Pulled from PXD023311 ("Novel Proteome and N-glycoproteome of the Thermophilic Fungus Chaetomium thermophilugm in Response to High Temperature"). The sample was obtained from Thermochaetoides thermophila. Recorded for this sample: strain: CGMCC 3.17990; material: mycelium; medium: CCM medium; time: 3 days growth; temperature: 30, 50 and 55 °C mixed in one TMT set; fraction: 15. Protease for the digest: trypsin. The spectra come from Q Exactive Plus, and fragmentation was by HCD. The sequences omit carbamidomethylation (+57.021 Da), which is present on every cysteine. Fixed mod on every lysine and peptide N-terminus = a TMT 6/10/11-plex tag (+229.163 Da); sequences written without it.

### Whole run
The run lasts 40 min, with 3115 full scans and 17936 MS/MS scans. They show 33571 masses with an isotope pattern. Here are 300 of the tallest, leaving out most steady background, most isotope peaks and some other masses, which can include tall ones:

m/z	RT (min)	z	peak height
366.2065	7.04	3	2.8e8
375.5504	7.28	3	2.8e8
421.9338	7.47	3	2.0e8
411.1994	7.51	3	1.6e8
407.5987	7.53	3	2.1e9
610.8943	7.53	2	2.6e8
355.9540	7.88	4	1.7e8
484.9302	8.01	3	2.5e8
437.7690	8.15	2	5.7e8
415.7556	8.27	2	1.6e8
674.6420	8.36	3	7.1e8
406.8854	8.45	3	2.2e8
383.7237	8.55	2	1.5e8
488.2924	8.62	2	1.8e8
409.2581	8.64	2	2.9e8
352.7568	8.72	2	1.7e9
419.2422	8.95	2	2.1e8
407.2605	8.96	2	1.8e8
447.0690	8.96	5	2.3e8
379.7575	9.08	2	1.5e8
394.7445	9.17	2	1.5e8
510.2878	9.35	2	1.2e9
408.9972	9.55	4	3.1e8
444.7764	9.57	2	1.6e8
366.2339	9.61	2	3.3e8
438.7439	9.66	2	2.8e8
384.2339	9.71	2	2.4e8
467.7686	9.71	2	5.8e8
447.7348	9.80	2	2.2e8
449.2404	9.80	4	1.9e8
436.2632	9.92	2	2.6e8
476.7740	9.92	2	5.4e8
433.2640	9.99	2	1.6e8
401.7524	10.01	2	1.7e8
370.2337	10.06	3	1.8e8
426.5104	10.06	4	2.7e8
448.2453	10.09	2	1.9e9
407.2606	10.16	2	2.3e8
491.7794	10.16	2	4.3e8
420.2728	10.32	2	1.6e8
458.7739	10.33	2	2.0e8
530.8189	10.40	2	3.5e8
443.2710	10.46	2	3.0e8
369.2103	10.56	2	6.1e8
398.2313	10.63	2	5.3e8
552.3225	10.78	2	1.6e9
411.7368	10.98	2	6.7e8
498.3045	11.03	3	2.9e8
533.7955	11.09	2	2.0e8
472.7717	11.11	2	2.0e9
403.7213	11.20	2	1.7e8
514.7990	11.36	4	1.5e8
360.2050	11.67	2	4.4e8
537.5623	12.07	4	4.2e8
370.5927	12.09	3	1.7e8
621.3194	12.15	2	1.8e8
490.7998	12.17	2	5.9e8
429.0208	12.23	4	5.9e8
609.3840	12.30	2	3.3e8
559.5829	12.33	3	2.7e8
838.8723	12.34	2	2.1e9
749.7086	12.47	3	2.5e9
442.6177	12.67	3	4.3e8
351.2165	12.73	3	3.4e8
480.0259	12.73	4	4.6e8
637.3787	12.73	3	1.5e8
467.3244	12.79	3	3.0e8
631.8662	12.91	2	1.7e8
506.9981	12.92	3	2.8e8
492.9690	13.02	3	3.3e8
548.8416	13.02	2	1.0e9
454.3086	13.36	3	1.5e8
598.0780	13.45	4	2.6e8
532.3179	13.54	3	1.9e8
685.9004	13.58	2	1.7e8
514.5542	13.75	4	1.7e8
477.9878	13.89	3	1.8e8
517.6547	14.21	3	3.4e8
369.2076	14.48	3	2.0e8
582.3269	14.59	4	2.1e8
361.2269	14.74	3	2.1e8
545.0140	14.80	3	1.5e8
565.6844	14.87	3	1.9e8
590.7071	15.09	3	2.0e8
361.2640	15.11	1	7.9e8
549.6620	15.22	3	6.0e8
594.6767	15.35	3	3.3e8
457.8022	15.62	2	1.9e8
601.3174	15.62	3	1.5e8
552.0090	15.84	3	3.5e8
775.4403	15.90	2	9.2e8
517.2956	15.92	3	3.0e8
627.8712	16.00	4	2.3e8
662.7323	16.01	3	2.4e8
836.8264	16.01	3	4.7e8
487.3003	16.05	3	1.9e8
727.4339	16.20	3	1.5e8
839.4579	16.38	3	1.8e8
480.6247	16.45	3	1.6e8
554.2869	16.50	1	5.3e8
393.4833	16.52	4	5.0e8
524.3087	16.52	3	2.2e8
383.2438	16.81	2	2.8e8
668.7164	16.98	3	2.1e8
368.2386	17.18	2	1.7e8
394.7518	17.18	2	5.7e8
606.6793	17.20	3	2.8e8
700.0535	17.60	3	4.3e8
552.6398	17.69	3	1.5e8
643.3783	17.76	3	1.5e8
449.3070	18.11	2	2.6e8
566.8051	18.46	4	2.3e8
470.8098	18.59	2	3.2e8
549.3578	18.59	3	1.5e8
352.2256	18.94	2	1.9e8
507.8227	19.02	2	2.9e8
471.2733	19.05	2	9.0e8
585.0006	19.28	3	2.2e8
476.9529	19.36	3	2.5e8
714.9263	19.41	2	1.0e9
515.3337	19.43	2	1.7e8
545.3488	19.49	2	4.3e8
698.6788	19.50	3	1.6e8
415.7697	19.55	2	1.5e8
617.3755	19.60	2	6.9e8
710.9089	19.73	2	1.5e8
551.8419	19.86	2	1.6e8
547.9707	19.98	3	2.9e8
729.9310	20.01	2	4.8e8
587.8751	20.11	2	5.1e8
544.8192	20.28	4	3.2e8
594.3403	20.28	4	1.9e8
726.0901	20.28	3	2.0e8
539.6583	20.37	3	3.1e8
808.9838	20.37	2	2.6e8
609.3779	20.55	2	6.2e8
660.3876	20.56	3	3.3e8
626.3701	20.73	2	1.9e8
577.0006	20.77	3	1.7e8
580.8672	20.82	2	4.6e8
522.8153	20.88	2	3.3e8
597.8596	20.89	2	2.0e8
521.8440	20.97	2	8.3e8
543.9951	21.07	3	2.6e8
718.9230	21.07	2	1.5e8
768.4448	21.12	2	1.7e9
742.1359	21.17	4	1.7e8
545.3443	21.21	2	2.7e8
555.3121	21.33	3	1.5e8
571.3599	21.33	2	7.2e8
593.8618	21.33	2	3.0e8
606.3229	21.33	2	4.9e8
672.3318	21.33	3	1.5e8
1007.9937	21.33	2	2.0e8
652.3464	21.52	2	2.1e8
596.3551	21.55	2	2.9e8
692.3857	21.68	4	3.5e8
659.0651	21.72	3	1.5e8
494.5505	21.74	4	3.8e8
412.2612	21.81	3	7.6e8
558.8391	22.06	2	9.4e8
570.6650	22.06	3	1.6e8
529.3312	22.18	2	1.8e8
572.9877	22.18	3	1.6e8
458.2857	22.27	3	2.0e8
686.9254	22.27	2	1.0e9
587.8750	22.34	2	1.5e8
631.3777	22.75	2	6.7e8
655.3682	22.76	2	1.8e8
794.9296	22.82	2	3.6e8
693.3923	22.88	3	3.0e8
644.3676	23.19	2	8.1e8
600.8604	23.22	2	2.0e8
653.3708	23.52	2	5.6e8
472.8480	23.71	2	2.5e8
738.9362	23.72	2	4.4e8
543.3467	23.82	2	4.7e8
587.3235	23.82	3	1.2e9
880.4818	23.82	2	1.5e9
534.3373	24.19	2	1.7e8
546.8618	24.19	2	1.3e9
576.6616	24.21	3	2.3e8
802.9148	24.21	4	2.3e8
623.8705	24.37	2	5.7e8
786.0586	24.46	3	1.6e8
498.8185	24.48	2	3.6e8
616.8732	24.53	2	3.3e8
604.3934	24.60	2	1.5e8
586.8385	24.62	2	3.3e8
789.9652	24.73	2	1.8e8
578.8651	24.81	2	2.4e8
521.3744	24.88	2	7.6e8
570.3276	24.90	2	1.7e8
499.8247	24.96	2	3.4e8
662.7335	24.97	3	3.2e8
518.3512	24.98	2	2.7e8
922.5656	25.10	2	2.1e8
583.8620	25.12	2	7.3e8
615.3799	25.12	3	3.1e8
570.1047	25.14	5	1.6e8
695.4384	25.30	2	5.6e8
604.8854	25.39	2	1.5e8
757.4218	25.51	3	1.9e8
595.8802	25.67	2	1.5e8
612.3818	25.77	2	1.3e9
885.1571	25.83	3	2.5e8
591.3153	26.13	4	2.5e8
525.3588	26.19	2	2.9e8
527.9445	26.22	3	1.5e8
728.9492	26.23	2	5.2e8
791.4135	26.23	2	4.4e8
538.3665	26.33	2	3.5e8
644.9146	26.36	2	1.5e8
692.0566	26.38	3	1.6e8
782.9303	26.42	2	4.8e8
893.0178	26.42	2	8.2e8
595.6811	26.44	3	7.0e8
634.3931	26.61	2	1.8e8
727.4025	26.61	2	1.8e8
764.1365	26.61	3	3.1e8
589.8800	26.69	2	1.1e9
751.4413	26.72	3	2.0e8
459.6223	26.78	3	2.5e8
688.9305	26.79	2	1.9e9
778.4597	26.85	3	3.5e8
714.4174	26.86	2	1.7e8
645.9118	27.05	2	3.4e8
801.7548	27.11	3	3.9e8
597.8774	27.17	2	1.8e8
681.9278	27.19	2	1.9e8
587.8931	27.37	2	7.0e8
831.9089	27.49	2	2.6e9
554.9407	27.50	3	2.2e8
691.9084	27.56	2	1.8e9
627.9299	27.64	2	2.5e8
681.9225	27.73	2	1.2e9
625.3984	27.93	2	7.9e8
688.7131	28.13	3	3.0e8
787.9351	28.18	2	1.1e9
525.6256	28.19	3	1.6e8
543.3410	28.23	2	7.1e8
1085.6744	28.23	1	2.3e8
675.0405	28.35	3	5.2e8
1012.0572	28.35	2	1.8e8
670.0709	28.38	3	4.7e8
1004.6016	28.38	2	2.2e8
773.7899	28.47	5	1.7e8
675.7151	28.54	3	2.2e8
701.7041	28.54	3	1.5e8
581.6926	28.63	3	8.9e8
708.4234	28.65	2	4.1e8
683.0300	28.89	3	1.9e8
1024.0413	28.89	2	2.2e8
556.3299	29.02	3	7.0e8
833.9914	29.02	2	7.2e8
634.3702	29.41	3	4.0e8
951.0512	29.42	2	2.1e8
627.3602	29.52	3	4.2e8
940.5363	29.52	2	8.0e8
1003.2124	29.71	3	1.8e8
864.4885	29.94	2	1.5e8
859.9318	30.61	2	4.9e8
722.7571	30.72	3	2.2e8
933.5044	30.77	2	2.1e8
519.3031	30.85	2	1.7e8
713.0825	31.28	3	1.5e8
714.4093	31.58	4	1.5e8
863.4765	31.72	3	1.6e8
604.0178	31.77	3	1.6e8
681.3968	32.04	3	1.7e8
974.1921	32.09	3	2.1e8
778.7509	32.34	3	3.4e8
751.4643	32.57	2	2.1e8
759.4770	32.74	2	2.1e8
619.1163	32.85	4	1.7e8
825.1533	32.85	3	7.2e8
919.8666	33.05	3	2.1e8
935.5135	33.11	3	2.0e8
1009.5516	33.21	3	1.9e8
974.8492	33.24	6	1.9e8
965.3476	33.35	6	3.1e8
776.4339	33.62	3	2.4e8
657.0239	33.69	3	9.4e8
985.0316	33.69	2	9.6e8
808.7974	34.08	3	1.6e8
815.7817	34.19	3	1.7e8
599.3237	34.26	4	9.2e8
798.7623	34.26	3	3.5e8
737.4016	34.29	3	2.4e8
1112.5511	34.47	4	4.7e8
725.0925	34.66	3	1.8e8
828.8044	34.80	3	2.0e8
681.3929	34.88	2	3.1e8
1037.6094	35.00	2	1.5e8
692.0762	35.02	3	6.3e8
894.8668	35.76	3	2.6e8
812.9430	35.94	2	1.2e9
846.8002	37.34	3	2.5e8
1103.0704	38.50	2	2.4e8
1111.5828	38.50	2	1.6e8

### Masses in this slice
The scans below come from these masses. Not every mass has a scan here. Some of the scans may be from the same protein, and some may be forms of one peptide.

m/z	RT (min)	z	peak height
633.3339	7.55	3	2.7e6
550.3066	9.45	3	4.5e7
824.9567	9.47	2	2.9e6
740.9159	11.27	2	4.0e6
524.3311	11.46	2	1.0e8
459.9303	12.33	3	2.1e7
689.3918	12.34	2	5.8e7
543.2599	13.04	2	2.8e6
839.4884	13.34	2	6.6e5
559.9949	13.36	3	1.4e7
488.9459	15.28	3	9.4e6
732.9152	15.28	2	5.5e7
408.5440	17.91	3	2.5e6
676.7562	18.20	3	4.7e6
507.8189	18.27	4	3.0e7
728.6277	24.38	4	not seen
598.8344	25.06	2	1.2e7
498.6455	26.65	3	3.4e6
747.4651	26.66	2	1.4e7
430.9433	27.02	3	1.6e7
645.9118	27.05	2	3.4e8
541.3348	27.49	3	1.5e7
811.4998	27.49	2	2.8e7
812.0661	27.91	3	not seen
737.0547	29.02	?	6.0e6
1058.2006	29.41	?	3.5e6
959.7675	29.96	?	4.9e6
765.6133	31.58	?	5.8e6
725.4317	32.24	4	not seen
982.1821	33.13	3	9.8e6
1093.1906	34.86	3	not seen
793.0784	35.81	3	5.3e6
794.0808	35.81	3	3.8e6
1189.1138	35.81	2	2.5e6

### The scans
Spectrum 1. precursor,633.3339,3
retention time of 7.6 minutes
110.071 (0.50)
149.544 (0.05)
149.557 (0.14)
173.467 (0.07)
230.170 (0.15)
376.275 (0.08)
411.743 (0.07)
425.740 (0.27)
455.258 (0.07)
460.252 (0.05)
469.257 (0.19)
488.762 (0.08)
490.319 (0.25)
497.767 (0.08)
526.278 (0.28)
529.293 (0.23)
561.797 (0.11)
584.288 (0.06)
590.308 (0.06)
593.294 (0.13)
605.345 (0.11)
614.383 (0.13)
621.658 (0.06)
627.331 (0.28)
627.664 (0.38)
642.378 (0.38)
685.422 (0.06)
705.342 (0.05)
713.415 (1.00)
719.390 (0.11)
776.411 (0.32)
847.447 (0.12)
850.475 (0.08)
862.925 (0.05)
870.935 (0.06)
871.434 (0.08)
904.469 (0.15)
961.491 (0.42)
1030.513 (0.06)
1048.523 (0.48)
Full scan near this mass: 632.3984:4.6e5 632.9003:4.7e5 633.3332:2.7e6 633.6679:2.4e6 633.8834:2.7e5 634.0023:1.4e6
Peptide: NGAGIAHSGGAGNDNK [confident, 99%]
Ion assignments: 713.415 is b6; 110.071 is Imm-H; 1048.523 is y9; 961.491 is y8; 642.378 is b5; 627.664 is precursor-NH3(3+); 776.411 is y5; 526.278 is b10(2+); 627.331 is precursor-H2O(3+); 425.740 is b7(2+); 490.319 is y2; 529.293 is b4; 469.257 is b8(2+); 230.170 is tag ion; 904.469 is y7; 614.383 is a5; 593.294 is y10(2+); 847.447 is y6; 605.345 is y3; 561.797 is b11(2+); 719.390 is y4; 497.767 is b9(2+); 488.762 is b9-H2O(2+); 376.275 is y1; 850.475 is b7; 590.308 is b12(2+); 1030.513 is y9-H2O; 685.422 is a6; 584.288 is y10-H2O(2+); 460.252 is b8-H2O(2+)

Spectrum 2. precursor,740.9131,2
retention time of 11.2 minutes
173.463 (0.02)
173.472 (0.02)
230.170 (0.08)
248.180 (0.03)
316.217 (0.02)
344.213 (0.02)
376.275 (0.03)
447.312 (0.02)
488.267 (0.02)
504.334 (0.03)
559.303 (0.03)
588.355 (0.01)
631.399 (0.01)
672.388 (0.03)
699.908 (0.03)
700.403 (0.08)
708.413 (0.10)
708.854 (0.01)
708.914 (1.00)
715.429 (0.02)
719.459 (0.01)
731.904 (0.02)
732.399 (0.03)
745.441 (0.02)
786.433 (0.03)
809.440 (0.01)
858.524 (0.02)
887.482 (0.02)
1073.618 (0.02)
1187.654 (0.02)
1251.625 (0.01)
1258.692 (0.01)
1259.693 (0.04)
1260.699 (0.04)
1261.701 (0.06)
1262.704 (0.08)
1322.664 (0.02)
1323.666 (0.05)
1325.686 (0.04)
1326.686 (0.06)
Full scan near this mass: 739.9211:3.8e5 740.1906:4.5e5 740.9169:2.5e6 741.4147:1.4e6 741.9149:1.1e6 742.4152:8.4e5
Peptide: NGSALNTM[+15.9949]AK [fairly confident, 90%]
Ion assignments: 708.914 is precursor-CH4SO(2+); 230.170 is tag ion; 376.275 is y1; 732.399 is precursor-NH3(2+); 672.388 is b5; 559.303 is b4; 786.433 is b6; 344.213 is b1; 745.441 is y5-CH4SO; 731.904 is precursor-H2O(2+); 1073.618 is y9-CH4SO; 887.482 is b7; 316.217 is a1; 488.267 is b3; 858.524 is y6-CH4SO; 447.312 is y2; 809.440 is y5; 631.399 is y4-CH4SO

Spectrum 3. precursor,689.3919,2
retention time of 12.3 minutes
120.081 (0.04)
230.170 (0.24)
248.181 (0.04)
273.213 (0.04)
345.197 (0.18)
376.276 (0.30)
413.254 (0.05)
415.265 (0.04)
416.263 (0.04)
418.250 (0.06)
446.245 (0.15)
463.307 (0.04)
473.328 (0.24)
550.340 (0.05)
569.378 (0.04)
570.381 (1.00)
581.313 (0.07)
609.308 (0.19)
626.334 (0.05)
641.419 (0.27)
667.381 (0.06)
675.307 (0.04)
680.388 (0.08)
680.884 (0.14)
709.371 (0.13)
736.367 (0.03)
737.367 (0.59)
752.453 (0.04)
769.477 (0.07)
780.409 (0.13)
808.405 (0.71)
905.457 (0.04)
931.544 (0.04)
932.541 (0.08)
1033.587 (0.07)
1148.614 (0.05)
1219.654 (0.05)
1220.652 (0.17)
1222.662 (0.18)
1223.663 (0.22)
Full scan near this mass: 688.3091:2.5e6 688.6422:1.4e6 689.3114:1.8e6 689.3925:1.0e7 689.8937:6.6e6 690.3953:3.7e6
Peptide: DTYQAPPK [confident, 99%]
Ion assignments: 570.381 is y3; 808.405 is b5; 737.367 is b4; 376.276 is y1; 641.419 is y4; 230.170 is tag ion; 473.328 is y2; 609.308 is b3; 345.197 is b1; 446.245 is b2; 680.884 is precursor-NH3(2+); 780.409 is a5; 709.371 is a4; 932.541 is y6; 680.388 is precursor-H2O(2+); 1033.587 is y7; 769.477 is y5; 581.313 is a3; 418.250 is a2; 905.457 is b6; 752.453 is y5-NH3

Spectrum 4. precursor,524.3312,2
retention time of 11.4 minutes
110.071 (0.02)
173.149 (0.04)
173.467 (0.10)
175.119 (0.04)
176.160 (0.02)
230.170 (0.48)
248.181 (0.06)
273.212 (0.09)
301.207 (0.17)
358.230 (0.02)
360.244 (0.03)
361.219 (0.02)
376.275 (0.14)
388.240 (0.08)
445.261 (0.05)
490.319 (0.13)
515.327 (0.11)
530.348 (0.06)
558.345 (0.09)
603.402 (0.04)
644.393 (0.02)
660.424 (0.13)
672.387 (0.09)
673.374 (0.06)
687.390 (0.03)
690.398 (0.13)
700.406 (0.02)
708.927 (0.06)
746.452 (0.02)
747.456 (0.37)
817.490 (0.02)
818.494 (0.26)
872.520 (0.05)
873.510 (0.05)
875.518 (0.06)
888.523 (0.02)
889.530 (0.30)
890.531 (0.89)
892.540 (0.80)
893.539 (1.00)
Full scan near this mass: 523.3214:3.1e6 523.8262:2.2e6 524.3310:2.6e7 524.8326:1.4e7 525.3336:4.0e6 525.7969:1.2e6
Peptide: not identified

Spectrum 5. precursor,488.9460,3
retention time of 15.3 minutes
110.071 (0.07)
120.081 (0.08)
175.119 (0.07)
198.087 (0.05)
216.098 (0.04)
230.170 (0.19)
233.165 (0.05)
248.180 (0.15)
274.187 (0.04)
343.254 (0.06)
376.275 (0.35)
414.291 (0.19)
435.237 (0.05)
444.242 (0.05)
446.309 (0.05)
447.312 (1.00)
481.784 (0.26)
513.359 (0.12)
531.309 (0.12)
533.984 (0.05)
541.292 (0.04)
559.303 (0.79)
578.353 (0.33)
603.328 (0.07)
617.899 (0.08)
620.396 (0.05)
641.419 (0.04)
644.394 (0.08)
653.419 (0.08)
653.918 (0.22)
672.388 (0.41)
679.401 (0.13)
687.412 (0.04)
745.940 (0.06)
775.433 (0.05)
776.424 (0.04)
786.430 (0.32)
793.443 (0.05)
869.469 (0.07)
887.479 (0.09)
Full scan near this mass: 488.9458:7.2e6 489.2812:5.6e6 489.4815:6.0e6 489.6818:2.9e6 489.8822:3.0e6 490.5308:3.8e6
Against scan 2, this peptide measures about 16.00 Da lighter. The peaks in common include scan 2's b4, b5, b6, b7, y1 and y2. Moved by the same mass: scan 2's y5 to 793.443.
Peptide: NGSALNTMAK [confident, 99%]
Ion assignments: 447.312 is y2; 559.303 is b4; 672.388 is b5; 376.275 is y1; 578.353 is y3; 786.430 is b6; 230.170 is tag ion; 679.401 is y4; 531.309 is a4; 887.479 is b7; 644.394 is a5; 869.469 is b7-H2O; 775.433 is y5-H2O; 198.087 is int NT-H2O; 793.443 is y5; 216.098 is int NT; 776.424 is y5-NH3; 541.292 is b4-H2O

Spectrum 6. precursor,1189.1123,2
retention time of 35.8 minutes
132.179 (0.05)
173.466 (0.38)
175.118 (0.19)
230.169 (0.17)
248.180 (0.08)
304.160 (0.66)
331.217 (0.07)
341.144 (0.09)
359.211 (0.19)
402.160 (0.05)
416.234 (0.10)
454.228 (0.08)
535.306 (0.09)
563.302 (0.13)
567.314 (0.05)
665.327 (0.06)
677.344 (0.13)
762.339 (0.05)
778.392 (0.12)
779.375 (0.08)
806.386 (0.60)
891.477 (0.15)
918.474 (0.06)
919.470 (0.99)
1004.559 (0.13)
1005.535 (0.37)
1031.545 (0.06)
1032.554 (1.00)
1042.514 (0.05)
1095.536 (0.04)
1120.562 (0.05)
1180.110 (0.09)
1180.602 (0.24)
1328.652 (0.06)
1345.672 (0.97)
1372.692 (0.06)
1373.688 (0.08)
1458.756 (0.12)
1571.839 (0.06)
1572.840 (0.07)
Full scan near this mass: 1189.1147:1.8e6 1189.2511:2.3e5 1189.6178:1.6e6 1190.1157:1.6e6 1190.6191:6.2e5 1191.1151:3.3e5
Peptide: EGFNELIPQDLINVFDER [confident, 99%]
Ion assignments: 1032.554 is b7; 919.470 is b6; 1345.672 is y11; 304.160 is y2; 806.386 is b5; 1005.535 is y8; 1180.602 is precursor-NH3(2+); 175.118 is y1; 359.211 is b1; 230.169 is tag ion; 891.477 is a6; 563.302 is b3; 677.344 is b4; 1004.559 is a7; 778.392 is a5; 1458.756 is y12; 416.234 is b2; 535.306 is a3; 341.144 is int PQD; 1180.110 is precursor-H2O(2+); 454.228 is int IPQD; 1373.688 is b10 isotope; 1572.840 is y13 isotope; 331.217 is a1; 1571.839 is y13; 665.327 is y5; 1328.652 is y11-NH3; 1372.692 is b10; 1120.562 is y9; 402.160 is y3-NH3; 762.339 is y6-NH3; 567.314 is int PQDLI

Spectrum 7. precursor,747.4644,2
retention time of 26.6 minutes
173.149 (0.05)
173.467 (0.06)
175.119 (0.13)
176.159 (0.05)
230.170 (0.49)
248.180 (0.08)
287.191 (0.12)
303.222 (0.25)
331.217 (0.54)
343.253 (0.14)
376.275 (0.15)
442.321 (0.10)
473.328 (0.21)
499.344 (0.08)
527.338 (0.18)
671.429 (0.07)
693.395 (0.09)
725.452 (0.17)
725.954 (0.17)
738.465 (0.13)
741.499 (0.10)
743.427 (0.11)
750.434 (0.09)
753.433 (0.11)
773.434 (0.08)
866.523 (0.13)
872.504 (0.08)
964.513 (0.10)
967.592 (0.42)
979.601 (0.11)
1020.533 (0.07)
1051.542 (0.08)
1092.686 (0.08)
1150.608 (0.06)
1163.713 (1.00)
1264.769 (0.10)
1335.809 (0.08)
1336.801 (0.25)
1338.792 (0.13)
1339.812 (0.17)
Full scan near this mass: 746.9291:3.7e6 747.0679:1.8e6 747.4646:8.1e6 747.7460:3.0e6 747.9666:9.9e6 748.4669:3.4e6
Peptide: TPVPELIIVQR [confident, 99%]
Ion assignments: 1163.713 is y10; 331.217 is b1; 230.170 is tag ion; 967.592 is y8; 303.222 is a1; 527.338 is b3; 175.119 is y1; 866.523 is b6; 738.465 is precursor-H2O(2+); 753.433 is b5; 979.601 is b7; 741.499 is y6; 499.344 is a3; 1092.686 is b8
Probably co-isolated: IVWDYNPK (2+, m/z 746.93): 376.275 is y1; 442.321 is b2; 473.328 is y2; 743.427 is b4; 750.434 is y4; 1020.533 is b6; 1051.542 is y6; 1150.608 is y7

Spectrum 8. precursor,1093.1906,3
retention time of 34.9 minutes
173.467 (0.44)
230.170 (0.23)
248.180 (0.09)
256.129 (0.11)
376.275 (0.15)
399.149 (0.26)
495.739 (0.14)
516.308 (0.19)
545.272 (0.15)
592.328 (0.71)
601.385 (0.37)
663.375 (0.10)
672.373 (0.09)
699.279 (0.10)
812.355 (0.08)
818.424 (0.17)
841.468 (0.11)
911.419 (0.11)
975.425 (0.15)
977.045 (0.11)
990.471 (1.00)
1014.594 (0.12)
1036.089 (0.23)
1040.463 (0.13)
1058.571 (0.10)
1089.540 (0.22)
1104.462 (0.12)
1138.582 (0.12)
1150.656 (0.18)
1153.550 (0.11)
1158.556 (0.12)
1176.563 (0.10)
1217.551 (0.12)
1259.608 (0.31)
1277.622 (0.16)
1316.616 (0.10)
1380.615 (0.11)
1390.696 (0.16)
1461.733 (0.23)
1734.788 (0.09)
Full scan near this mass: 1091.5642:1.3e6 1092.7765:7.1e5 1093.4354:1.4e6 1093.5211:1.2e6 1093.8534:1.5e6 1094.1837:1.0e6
Peptide: no reliable match

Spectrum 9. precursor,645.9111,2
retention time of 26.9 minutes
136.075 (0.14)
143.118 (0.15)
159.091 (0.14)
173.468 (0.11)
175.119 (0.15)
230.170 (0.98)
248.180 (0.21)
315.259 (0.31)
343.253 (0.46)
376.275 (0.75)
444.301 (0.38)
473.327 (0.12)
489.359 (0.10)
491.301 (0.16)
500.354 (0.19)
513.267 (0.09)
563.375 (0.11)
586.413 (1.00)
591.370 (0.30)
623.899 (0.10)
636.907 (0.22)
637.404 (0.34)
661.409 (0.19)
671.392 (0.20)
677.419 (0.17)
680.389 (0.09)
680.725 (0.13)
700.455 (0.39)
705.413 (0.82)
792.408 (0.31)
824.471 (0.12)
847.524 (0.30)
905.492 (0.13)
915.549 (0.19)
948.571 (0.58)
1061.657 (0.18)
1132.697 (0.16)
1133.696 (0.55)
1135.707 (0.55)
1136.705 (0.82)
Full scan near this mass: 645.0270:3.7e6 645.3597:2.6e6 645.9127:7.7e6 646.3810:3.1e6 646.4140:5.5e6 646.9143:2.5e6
Peptide: LTFNPLK [confident, 99%]
Ion assignments: 586.413 is y3; 230.170 is tag ion; 705.413 is b4; 376.275 is y1; 948.571 is y6; 343.253 is b1; 700.455 is y4; 444.301 is b2; 637.404 is precursor-NH3(2+); 315.259 is a1; 591.370 is b3; 847.524 is y5; 636.907 is precursor-H2O(2+); 915.549 is b6; 677.419 is a4; 563.375 is a3; 489.359 is y2

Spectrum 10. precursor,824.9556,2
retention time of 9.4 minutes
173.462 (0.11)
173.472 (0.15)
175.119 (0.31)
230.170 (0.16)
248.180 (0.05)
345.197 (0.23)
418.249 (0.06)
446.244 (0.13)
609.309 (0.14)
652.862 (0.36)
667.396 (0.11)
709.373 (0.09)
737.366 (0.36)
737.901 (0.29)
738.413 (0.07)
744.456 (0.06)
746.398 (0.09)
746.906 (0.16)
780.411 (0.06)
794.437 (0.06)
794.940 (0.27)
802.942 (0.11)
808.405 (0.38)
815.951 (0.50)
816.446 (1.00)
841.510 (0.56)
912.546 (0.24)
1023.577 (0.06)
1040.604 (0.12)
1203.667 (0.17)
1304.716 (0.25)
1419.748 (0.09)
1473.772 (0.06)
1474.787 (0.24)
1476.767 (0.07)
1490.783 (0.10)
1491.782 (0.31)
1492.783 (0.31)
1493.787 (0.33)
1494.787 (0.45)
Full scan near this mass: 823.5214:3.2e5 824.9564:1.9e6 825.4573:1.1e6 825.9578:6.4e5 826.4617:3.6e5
Relative to scan 3, this peptide measures about 271.13 Da heavier. The peaks in common include that scan's b1, b2, b3, b4 and b5. Moved by the same mass: that scan's y2 to 744.456 (y4 here), y3 to 841.510 (y5 here), y4 to 912.546 (y6 here), y5 to 1040.604 (y7 here), y6 to 1203.667 (y8 here).
Peptide: DTYQAPPKDR [confident, 99%]
Ion assignments: 816.446 is precursor-NH3(2+); 841.510 is y5; 815.951 is precursor-H2O(2+); 808.405 is b5; 652.862 is y9(2+); 737.366 is b4; 175.119 is y1; 737.901 is b9(2+); 1304.716 is y9; 912.546 is y6; 1474.787 is b9; 345.197 is b1; 1203.667 is y8; 230.170 is tag ion; 609.309 is b3; 446.244 is b2; 1040.604 is y7; 667.396 is int PPKD; 709.373 is a4; 744.456 is y4; 1023.577 is y7-NH3; 418.249 is a2; 780.411 is a5

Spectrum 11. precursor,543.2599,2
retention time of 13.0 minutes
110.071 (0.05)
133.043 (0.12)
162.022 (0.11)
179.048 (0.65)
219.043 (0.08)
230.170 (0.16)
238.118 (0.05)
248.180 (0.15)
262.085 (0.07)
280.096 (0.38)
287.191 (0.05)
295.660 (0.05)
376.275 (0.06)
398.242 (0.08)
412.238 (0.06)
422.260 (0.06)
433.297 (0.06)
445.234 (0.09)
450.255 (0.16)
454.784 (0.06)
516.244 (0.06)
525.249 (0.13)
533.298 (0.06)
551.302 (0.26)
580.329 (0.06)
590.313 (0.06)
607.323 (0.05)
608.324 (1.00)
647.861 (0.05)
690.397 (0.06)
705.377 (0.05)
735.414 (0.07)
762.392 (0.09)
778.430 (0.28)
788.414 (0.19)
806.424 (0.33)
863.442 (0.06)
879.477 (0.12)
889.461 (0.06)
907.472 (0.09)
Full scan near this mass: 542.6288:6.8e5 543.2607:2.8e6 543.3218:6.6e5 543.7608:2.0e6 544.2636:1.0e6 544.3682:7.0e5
Peptide: GYTGPTTC [confident, 99%]
Ion assignments: 608.324 is b4; 179.048 is y1; 280.096 is y2; 806.424 is b6; 778.430 is a6; 551.302 is b3; 788.414 is b6-H2O; 230.170 is tag ion; 450.255 is b2; 879.477 is a7; 133.043 is Imm-C(cam); 907.472 is b7; 262.085 is y2-H2O; 422.260 is a2; 590.313 is b4-H2O; 889.461 is b7-H2O; 580.329 is a4; 287.191 is b1; 705.377 is b5

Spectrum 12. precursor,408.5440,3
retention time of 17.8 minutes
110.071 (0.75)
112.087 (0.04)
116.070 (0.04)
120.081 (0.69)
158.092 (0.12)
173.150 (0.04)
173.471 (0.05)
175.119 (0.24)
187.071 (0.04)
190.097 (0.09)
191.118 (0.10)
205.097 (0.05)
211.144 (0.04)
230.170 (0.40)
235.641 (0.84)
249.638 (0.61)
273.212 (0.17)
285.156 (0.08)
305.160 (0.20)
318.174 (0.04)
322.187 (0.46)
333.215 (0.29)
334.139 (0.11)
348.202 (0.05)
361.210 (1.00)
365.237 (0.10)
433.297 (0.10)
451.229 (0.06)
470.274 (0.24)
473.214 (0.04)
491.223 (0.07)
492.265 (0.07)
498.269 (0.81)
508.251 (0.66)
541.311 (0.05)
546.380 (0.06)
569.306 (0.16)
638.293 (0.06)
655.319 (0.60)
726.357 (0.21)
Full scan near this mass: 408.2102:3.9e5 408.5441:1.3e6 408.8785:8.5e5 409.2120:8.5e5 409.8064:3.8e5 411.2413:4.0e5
Peptide: MHAFGEFR [confident, 99%]
Ion assignments: 361.210 is b1; 498.269 is b2; 110.071 is Imm-H; 120.081 is Imm-F; 508.251 is y4; 249.638 is b2(2+); 655.319 is y5; 322.187 is y2; 230.170 is tag ion; 333.215 is a1; 175.119 is y1; 470.274 is a2; 726.357 is y6; 305.160 is y2-NH3; 569.306 is b3; 158.092 is y1-NH3; 334.139 is int FGE; 285.156 is b3(2+); 491.223 is y4-NH3; 451.229 is y3; 638.293 is y5-NH3; 541.311 is a3; 205.097 is int FG; 187.071 is int GE; 112.087 is Imm-R-NH3

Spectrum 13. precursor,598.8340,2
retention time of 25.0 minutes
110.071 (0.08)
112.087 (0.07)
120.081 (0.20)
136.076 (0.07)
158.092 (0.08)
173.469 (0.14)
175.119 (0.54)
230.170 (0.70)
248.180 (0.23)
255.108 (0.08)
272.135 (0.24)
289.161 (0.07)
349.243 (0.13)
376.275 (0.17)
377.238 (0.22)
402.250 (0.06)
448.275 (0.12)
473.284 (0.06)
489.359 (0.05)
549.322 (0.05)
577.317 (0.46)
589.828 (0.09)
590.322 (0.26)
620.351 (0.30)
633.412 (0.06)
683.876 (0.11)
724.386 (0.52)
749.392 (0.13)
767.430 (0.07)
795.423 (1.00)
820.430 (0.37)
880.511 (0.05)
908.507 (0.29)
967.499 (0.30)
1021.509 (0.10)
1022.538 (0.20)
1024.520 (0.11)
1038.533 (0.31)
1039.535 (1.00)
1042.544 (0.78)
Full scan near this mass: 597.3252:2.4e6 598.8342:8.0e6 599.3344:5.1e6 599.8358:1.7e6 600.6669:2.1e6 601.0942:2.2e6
Peptide: FAEFAINR [confident, 99%]
Ion assignments: 795.423 is b5; 230.170 is tag ion; 175.119 is y1; 724.386 is b4; 577.317 is b3; 820.430 is y7; 620.351 is y5; 908.507 is b6; 590.322 is precursor-NH3(2+); 272.135 is y2-NH3; 377.238 is b1; 120.081 is Imm-F; 349.243 is a1; 749.392 is y6; 448.275 is b2; 589.828 is precursor-H2O(2+); 158.092 is y1-NH3; 767.430 is a5; 112.087 is Imm-R-NH3; 289.161 is y2; 473.284 is y4; 402.250 is y3; 549.322 is a3; 880.511 is a6

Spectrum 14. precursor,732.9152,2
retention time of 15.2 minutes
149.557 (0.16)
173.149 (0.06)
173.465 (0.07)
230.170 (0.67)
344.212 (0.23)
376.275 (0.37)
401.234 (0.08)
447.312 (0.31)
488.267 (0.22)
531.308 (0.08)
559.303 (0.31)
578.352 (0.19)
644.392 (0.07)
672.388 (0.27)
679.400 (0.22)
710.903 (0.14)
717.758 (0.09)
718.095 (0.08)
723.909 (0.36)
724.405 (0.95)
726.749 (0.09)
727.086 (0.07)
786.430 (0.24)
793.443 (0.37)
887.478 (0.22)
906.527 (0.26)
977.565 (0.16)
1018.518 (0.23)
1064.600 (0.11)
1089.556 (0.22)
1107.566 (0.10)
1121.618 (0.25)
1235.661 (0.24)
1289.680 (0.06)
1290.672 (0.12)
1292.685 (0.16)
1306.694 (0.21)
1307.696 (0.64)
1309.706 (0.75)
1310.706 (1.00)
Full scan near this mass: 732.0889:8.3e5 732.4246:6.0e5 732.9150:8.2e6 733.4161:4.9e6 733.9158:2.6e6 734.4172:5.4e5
Same neutral mass as scan 5, in a different charge state and at about the same time. Recurring here: that scan's b5, b6, b7, y1, y2, y3, y4 and y5.
Peptide: NGSALNTMAK [confident, 99%]
Ion assignments: 724.405 is precursor-NH3(2+); 230.170 is tag ion; 376.275 is y1; 793.443 is y5; 723.909 is precursor-H2O(2+); 559.303 is b4; 447.312 is y2; 672.388 is b5; 906.527 is y6; 1121.618 is y9; 786.430 is b6; 344.212 is b1; 1018.518 is b8; 488.267 is b3; 1089.556 is b9; 679.400 is y4; 887.478 is b7; 578.352 is y3; 977.565 is y7; 1064.600 is y8; 401.234 is b2; 531.308 is a4; 644.392 is a5

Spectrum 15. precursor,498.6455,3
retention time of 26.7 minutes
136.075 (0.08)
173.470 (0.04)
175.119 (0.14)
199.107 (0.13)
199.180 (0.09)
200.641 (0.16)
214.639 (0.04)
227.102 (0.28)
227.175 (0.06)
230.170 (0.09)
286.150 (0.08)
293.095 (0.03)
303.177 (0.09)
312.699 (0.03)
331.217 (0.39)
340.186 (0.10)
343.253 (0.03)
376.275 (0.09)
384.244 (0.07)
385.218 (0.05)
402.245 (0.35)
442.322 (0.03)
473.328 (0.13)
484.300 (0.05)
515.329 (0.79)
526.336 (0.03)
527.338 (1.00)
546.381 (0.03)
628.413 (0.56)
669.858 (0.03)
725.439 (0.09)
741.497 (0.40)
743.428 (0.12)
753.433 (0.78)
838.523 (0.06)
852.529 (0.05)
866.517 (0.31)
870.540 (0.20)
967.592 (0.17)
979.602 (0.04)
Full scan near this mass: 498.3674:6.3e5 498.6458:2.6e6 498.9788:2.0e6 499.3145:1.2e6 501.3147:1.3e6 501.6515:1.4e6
The same neutral mass as scan 7, at another charge and at about the same time. Shared peaks include that scan's b1, b3, b5, b6, b7, y1, y6 and y8.
Peptide: TPVPELIIVQR [confident, 99%]
Ion assignments: 527.338 is b3; 515.329 is y4; 753.433 is b5; 628.413 is y5; 741.497 is y6; 331.217 is b1; 402.245 is y3; 866.517 is b6; 227.102 is int PE; 870.540 is y7; 967.592 is y8; 175.119 is y1; 199.107 is int PE-CO; 340.186 is int PEL; 199.180 is int LI-CO; 303.177 is y2; 725.439 is a5; 230.170 is tag ion; 286.150 is y2-NH3; 227.175 is int LI; 838.523 is a6; 852.529 is y7-H2O; 385.218 is y3-NH3; 484.300 is y8(2+); 979.602 is b7

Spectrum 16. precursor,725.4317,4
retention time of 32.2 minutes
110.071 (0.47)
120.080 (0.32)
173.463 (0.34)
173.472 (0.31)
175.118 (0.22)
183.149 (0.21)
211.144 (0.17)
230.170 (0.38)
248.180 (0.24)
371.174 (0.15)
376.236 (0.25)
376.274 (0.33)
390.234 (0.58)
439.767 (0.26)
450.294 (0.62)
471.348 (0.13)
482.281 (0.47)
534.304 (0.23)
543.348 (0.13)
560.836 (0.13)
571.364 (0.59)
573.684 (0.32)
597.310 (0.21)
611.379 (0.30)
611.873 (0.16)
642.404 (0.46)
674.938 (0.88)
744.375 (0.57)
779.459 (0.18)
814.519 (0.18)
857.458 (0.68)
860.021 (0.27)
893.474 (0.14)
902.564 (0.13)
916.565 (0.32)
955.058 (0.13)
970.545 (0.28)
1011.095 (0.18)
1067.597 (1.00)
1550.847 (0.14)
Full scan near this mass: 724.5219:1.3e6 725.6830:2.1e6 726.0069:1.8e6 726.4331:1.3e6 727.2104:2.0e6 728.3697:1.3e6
Peptide: LIDAHVLKPICLPLIFDHAVR [confident, 99%]
Ion assignments: 1067.597 is y9; 674.938 is b8(2+); 857.458 is y7; 450.294 is b8(3+); 571.364 is b3; 390.234 is b5(2+); 744.375 is y6; 110.071 is Imm-H; 482.281 is y4; 642.404 is b4; 230.170 is tag ion; 916.565 is b12(2+); 120.080 is Imm-F; 573.684 is b11(3+); 611.379 is b12(3+); 970.545 is y8; 860.021 is b11(2+); 439.767 is b6(2+); 534.304 is y9(2+); 175.118 is y1; 183.149 is int PI-CO; 597.310 is y5; 779.459 is b5; 1011.095 is y15(2+); 211.144 is int PI; 371.174 is int PIC; 1550.847 is y13; 471.348 is int LK

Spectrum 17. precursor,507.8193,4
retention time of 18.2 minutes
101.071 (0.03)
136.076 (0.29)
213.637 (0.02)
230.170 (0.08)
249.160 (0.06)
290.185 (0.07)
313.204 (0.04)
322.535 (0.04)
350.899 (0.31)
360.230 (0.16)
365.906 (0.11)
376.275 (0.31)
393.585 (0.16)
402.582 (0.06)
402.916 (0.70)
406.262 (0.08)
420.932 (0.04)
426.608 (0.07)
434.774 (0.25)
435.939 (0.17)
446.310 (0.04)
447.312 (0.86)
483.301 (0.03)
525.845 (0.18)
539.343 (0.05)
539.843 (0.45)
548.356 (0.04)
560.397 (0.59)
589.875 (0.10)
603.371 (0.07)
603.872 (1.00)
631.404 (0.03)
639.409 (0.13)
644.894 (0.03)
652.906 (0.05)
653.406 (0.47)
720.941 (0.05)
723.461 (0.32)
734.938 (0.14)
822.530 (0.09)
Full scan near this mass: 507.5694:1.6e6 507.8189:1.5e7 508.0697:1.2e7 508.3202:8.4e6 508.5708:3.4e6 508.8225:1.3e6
Peptide: SHKGPIQVYLAK [confident, 99%]
Ion assignments: 603.872 is b7(2+); 447.312 is y2; 402.916 is b7(3+); 560.397 is y3; 653.406 is b8(2+); 539.843 is b6(2+); 723.461 is y4; 376.275 is y1; 136.076 is Imm-Y; 434.774 is b4(2+); 435.939 is b8(3+); 360.230 is b6(3+); 734.938 is b9(2+); 822.530 is y5; 230.170 is tag ion; 406.262 is b3(2+); 290.185 is b4(3+); 322.535 is b5(3+); 644.894 is b8-NH3(2+); 483.301 is b5(2+); 101.071 is Imm-Q

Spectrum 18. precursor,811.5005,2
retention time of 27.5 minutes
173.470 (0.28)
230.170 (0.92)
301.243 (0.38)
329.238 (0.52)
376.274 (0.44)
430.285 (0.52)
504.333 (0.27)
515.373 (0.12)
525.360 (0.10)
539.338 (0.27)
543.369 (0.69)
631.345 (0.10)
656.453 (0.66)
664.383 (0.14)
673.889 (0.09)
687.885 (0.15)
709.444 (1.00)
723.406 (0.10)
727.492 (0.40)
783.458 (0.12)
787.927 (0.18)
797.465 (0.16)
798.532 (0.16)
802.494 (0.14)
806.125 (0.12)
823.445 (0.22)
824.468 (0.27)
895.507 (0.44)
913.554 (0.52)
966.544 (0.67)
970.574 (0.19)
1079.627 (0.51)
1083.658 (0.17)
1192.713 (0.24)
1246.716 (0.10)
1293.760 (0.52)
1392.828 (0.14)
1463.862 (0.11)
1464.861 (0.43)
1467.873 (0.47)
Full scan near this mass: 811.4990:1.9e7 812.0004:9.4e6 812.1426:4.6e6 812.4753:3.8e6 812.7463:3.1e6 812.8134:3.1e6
Peptide: VTIIAADGLYK [confident, 99%]
Ion assignments: 709.444 is y4; 230.170 is tag ion; 543.369 is b3; 966.544 is y7; 656.453 is b4; 329.238 is b1; 1293.760 is y10; 430.285 is b2; 913.554 is b7; 1079.627 is y8; 376.274 is y1; 895.507 is y6; 727.492 is b5; 301.243 is a1; 539.338 is y2; 824.468 is y5; 1192.713 is y9; 970.574 is b8; 1083.658 is b9; 798.532 is b6; 802.494 is precursor-H2O(2+); 515.373 is a3; 1246.716 is b10; 525.360 is b3-H2O

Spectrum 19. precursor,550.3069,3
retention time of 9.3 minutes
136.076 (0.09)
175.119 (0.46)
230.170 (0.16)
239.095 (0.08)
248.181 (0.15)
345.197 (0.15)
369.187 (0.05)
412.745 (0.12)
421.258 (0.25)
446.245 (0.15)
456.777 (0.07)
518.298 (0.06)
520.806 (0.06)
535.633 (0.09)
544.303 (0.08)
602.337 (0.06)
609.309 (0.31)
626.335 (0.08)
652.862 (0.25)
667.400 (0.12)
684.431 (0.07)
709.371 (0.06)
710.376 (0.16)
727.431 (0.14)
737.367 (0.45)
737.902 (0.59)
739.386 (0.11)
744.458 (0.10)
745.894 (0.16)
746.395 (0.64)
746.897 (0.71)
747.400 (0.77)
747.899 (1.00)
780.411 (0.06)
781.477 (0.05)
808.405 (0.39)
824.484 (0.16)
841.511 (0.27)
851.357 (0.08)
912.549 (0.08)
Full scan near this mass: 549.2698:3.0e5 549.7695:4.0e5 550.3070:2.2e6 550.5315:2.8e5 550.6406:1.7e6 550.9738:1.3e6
Same neutral mass as scan 10, in a different charge state and at about the same time. Recurring here: that scan's b4, b5, b9(2+), y1, y4, y5, y6 and y9(2+).
Peptide: DTYQAPPKDR [confident, 99%]
Ion assignments: 737.902 is b9(2+); 175.119 is y1; 737.367 is b4; 808.405 is b5; 609.309 is b3; 841.511 is y5; 652.862 is y9(2+); 421.258 is y5(2+); 824.484 is y5-NH3; 230.170 is tag ion; 446.245 is b2; 345.197 is b1; 727.431 is y4-NH3; 412.745 is y5-NH3(2+); 667.400 is int PPKD; 744.458 is y4; 136.076 is Imm-Y; 544.303 is precursor-H2O(3+); 912.549 is y6; 456.777 is y6(2+); 780.411 is a5; 709.371 is a4; 602.337 is y8(2+); 520.806 is y7(2+)

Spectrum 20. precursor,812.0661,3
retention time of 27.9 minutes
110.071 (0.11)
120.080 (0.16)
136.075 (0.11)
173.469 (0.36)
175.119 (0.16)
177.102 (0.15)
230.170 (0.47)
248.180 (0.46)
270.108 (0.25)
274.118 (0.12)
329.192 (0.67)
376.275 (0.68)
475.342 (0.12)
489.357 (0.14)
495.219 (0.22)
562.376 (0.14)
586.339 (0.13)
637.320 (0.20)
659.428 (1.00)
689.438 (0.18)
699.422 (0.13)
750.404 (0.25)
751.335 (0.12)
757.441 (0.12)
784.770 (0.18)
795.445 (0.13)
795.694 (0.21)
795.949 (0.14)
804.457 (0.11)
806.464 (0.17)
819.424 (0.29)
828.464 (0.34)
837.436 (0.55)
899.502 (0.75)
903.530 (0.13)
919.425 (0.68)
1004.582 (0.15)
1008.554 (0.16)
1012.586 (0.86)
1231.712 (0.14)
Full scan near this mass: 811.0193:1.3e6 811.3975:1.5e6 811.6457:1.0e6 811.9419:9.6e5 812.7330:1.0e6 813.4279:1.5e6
Peptide: EFMLSPPQGDALPAGSYDPGR [fairly confident, 90%]
Ion assignments: 919.425 is y9; 329.192 is y3; 837.436 is b5; 230.170 is tag ion; 819.424 is b5-H2O; 270.108 is int DPG; 750.404 is b4; 495.219 is int PPQGD; 637.320 is b3; 120.080 is Imm-F; 175.119 is y1; 751.335 is y7; 136.075 is Imm-Y

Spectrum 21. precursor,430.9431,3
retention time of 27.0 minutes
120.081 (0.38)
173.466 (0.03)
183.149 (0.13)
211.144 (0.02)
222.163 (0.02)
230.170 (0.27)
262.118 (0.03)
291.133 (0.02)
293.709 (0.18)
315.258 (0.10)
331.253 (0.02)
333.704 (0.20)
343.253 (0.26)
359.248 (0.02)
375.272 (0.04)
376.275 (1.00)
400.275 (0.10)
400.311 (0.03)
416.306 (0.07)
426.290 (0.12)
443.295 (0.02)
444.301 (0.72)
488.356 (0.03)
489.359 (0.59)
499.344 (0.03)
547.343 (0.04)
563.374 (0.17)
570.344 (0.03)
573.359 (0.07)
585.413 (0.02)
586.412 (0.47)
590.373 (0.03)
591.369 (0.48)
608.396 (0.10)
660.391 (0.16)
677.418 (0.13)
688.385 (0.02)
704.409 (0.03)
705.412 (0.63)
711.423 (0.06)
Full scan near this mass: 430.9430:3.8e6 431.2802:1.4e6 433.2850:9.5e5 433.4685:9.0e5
The same neutral mass as scan 9, at another charge and at about the same time. The peaks in common include that scan's b1, b2, b3, b4, y1, y2 and y3.
Peptide: LTFNPLK [confident, 99%]
Ion assignments: 376.275 is y1; 444.301 is b2; 705.412 is b4; 489.359 is y2; 591.369 is b3; 586.412 is y3; 120.081 is Imm-F; 230.170 is tag ion; 343.253 is b1; 293.709 is y3(2+); 563.374 is a3; 677.418 is a4; 183.149 is int PL-CO; 426.290 is b2-H2O; 315.258 is a1; 573.359 is b3-H2O; 416.306 is a2; 262.118 is int FN; 211.144 is int PL; 688.385 is b4-NH3; 359.248 is y1-NH3

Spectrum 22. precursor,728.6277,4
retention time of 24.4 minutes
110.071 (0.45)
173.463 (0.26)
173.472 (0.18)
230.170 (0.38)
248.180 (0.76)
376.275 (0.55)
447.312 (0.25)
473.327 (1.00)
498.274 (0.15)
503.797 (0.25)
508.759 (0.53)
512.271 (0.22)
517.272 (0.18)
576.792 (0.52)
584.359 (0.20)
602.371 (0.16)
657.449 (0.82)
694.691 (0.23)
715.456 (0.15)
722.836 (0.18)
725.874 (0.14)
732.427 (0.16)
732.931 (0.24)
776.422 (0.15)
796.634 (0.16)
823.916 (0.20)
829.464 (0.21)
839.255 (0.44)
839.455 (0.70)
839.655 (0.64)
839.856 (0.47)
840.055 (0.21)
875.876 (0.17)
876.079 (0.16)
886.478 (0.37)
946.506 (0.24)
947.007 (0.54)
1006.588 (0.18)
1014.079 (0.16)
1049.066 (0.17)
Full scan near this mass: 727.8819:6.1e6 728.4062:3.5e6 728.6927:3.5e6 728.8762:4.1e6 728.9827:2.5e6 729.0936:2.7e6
Peptide: VGAWWGHEIGGAAGPN[+0.9840]DPDHPIAK [leaning, 75%] or something else [doubtful, 25%]
Ion assignments: 657.449 is y4; 376.275 is y1; 576.792 is b8(2+); 110.071 is Imm-H; 230.170 is tag ion; 886.478 is b6; 447.312 is y2; 503.797 is y7(2+); 512.271 is b7(2+); 823.916 is y15(2+); 1006.588 is y7; 725.874 is b12(2+)

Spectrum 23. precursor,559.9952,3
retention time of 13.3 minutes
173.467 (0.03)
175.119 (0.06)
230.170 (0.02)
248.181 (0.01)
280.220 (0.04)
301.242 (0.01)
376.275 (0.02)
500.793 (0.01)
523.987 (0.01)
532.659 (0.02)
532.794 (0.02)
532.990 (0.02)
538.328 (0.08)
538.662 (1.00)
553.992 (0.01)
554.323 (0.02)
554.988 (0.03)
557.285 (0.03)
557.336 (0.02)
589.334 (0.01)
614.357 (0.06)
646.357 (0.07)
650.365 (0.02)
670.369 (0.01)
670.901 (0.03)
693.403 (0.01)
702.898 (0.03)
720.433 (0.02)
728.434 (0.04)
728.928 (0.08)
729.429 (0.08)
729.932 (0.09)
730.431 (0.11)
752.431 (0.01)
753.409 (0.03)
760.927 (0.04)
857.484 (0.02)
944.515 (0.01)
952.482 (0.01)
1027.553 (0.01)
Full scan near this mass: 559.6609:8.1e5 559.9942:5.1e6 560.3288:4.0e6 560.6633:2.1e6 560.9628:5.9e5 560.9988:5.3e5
Peptide: KM[+15.9949]SENLNIVR [fairly confident, 90%]
Ion assignments: 538.662 is precursor-CH4SO(3+); 646.357 is b7(2+); 175.119 is y1; 728.434 is y6; 702.898 is b8(2+); 230.170 is tag ion; 554.323 is precursor-NH3(3+); 857.484 is y7; 532.794 is b5(2+); 944.515 is y8; 1027.553 is y9-CH4SO; 553.992 is precursor-H2O(3+); 589.334 is b6(2+); 752.431 is b9(2+)

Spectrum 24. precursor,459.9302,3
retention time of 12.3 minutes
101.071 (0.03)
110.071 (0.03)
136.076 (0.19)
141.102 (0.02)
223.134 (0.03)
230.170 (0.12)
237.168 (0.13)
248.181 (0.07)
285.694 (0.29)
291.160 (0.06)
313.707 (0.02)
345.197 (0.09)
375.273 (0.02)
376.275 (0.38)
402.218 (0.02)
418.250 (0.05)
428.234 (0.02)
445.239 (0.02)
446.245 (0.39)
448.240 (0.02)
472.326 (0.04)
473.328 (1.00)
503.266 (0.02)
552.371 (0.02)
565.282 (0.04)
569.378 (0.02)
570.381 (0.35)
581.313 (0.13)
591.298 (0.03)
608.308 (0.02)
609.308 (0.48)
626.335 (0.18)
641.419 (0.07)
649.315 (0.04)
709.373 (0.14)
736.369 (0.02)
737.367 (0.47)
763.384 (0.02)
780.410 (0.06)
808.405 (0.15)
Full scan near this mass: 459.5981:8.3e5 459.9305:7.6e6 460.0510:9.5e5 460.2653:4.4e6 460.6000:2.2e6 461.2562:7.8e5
Same neutral mass as scan 3, at another charge and at about the same time. Shared peaks include scan 3's b2, b3, b4, b5, y1, y2, y3 and y4.
Peptide: DTYQAPPK [confident, 99%]
Ion assignments: 473.328 is y2; 609.308 is b3; 737.367 is b4; 446.245 is b2; 376.275 is y1; 570.381 is y3; 285.694 is y3(2+); 136.076 is Imm-Y; 808.405 is b5; 709.373 is a4; 237.168 is y2(2+); 581.313 is a3; 230.170 is tag ion; 345.197 is b1; 641.419 is y4; 780.410 is a5; 418.250 is a2; 591.298 is b3-H2O; 101.071 is Imm-Q; 428.234 is b2-H2O; 552.371 is y3-H2O

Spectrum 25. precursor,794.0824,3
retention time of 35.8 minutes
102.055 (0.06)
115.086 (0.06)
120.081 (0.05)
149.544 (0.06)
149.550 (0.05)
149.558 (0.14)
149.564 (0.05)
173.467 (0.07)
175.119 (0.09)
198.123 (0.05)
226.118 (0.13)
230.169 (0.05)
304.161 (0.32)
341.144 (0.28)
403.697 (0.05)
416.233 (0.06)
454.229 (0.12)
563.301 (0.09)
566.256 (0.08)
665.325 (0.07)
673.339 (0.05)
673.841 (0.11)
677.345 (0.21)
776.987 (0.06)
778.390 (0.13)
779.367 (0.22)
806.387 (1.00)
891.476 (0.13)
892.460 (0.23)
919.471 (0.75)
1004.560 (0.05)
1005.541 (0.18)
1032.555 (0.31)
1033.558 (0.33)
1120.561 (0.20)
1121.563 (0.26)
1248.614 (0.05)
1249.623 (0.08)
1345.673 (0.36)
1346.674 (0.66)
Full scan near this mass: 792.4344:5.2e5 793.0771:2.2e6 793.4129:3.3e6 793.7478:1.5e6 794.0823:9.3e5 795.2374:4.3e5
Peptide: EGFNELIPQDLINVFDER selected as M+3 [confident, 99%]
Ion assignments: 806.387 is b5; 919.471 is b6; 1346.674 is y11 isotope; 1345.673 is y11; 1033.558 is b7 isotope; 304.161 is y2; 1032.555 is b7; 341.144 is int PQD; 1121.563 is y9 isotope; 892.460 is y7; 779.367 is y6; 677.345 is b4; 1120.561 is y9; 1005.541 is y8; 891.476 is a6; 778.390 is a5; 226.118 is int PQ; 454.229 is int IPQD; 673.841 is y11(2+) isotope; 563.301 is b3; 175.119 is y1; 566.256 is y4; 1249.623 is y10 isotope; 665.325 is y5; 102.055 is Imm-E; 416.233 is b2; 1248.614 is y10; 230.169 is tag ion; 673.339 is y11(2+); 198.123 is int PQ-CO; 1004.560 is a7; 120.081 is Imm-F

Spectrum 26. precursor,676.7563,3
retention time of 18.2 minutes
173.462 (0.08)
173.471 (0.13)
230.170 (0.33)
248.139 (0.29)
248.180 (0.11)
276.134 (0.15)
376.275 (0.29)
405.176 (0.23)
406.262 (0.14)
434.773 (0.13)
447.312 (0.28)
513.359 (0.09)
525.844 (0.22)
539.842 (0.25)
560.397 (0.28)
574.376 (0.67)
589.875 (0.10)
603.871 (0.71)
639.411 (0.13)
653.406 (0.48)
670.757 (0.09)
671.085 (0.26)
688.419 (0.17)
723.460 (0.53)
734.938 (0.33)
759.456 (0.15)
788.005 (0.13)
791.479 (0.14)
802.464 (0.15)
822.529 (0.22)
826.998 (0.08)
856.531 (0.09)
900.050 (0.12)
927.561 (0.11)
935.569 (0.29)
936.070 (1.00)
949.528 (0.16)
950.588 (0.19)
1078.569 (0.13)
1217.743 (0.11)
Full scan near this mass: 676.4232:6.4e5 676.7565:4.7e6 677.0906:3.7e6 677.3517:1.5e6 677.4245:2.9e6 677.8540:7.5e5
Same neutral mass as scan 17, at another charge and at about the same time. Recurring here: that scan's b7(2+), b8(2+), b9(2+), y1, y2, y3, y4 and y5.
Peptide: SHKGPIQVYLAK [confident, 99%]
Ion assignments: 603.871 is b7(2+); 723.460 is y4; 653.406 is b8(2+); 230.170 is tag ion; 734.938 is b9(2+); 376.275 is y1; 560.397 is y3; 447.312 is y2; 671.085 is precursor-NH3(3+); 539.842 is b6(2+); 822.529 is y5; 950.588 is y6; 791.479 is b10(2+); 406.262 is b3(2+); 788.005 is y10(2+); 434.773 is b4(2+); 1217.743 is y9; 670.757 is precursor-H2O(3+); 856.531 is y11(2+); 826.998 is b11(2+)

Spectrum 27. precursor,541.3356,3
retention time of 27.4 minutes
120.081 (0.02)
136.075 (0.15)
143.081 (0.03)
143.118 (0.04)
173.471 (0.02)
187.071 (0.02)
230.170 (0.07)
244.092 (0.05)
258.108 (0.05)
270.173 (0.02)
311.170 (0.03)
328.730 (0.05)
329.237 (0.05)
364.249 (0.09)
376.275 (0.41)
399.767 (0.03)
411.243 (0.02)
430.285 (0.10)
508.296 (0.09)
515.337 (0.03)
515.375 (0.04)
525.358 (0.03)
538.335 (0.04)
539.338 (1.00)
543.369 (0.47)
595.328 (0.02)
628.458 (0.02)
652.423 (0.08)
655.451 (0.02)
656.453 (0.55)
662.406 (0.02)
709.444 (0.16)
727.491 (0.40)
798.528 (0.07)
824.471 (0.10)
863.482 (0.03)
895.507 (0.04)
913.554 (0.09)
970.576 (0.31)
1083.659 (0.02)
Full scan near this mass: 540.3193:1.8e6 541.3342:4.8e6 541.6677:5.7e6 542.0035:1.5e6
The same neutral mass as scan 18, at another charge and at about the same time. Shared peaks include that scan's b7, b8, b9, y1, y2, y4, y5 and y6.
Peptide: VTIIAADGLYK [confident, 99%]
Ion assignments: 539.338 is y2; 656.453 is b4; 543.369 is b3; 376.275 is y1; 727.491 is b5; 970.576 is b8; 709.444 is y4; 136.075 is Imm-Y; 824.471 is y5; 430.285 is b2; 913.554 is b7; 652.423 is y3; 798.528 is b6; 230.170 is tag ion; 258.108 is int AAD; 244.092 is int ADG; 329.237 is b1; 895.507 is y6; 515.375 is a3; 143.081 is int AA; 525.358 is b3-H2O; 187.071 is int AD; 270.173 is y2(2+); 628.458 is a4; 1083.659 is b9

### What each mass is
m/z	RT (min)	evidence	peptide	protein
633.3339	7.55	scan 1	NGAGIAHSGGAGNDNK	General negative regulator of transcription subunit 1 (G0SAL9)
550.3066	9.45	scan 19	DTYQAPPKDR	Aconitate hydratase, mitochondrial (G0SB45)
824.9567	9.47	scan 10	DTYQAPPKDR	Aconitate hydratase, mitochondrial (G0SB45)
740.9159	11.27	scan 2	NGSALNTM[+15.9949]AK	Aconitate hydratase, mitochondrial (G0SB45)
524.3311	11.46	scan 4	unlabelled	-
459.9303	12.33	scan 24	DTYQAPPK	Aconitate hydratase, mitochondrial (G0SB45)
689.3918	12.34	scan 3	DTYQAPPK	Aconitate hydratase, mitochondrial (G0SB45)
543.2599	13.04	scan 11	GYTGPTTC	lytic cellulose monooxygenase (C4-dehydrogenating) (G0RYX6)
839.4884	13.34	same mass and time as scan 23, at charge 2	KM[+15.9949]SENLNIVR	Aconitate hydratase, mitochondrial (G0SB45)
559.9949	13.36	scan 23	KM[+15.9949]SENLNIVR	Aconitate hydratase, mitochondrial (G0SB45)
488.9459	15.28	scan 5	NGSALNTMAK	Aconitate hydratase, mitochondrial (G0SB45)
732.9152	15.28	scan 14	NGSALNTMAK	Aconitate hydratase, mitochondrial (G0SB45)
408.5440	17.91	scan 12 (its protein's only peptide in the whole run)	MHAFGEFR	MED10 (rests on one peptide)
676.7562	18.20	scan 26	SHKGPIQVYLAK	lytic cellulose monooxygenase (C4-dehydrogenating) (G0RYX6)
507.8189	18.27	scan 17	SHKGPIQVYLAK	lytic cellulose monooxygenase (C4-dehydrogenating) (G0RYX6)
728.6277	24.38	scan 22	VGAWWGHEIGGAAGPN[+0.9840]DPDHPIAK (uncertain)	lytic cellulose monooxygenase (C4-dehydrogenating) (G0RYX6), if the peptide is right
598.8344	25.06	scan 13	FAEFAINR	General negative regulator of transcription subunit 1 (G0SAL9)
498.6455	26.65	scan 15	TPVPELIIVQR	General negative regulator of transcription subunit 1 (G0SAL9)
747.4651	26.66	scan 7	TPVPELIIVQR	General negative regulator of transcription subunit 1 (G0SAL9)
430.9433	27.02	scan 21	LTFNPLK	Aconitate hydratase, mitochondrial (G0SB45)
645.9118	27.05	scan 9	LTFNPLK	Aconitate hydratase, mitochondrial (G0SB45)
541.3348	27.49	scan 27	VTIIAADGLYK	RSP5
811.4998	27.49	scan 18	VTIIAADGLYK	RSP5
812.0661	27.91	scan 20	EFMLSPPQGDALPAGSYDPGR	Aconitate hydratase, mitochondrial (G0SB45)
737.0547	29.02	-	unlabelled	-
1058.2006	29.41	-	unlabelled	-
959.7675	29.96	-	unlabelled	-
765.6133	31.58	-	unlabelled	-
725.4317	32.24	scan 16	LIDAHVLKPICLPLIFDHAVR	General negative regulator of transcription subunit 1 (G0SAL9)
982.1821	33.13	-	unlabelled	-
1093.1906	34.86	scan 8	unlabelled	-
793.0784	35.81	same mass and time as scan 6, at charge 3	EGFNELIPQDLINVFDER	RSP5
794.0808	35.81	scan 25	EGFNELIPQDLINVFDER selected as M+3	RSP5
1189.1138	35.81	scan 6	EGFNELIPQDLINVFDER	RSP5

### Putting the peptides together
- Scans 1, 7, 13, 15 and 16: 4 peptides of General negative regulator of transcription subunit 1 (CTHT_0042750, G0SAL9, Chaetomium thermophilum). These scans cover residues 553-573, 670-680, 873-888 and 2052-2059 of its 2193 residues.
- Scans 2, 3, 5, 9, 10, 14, 19, 20, 21, 23 and 24: 6 peptides of Aconitate hydratase, mitochondrial (CTHT_0048840, G0SB45, Chaetomium thermophilum). These scans cover residues 53-62, 489-495, 505-535 and 751-760 of its 764 residues.
- Scans 6, 18, 25 and 27: 2 peptides of E3 ubiquitin-protein ligase RSP5 (RSP5, G0S9J5, Chaetomium thermophilum). These scans cover residues 18-28 and 676-693 of its 820 residues.
- Scans 11, 17 and 26: 2 peptides of lytic cellulose monooxygenase (C4-dehydrogenating) (CTHT_0000930, G0RYX6, Chaetomium thermophilum). These scans cover residues 98-109 and 285-292 of its 309 residues. Scan 22 may belong here too.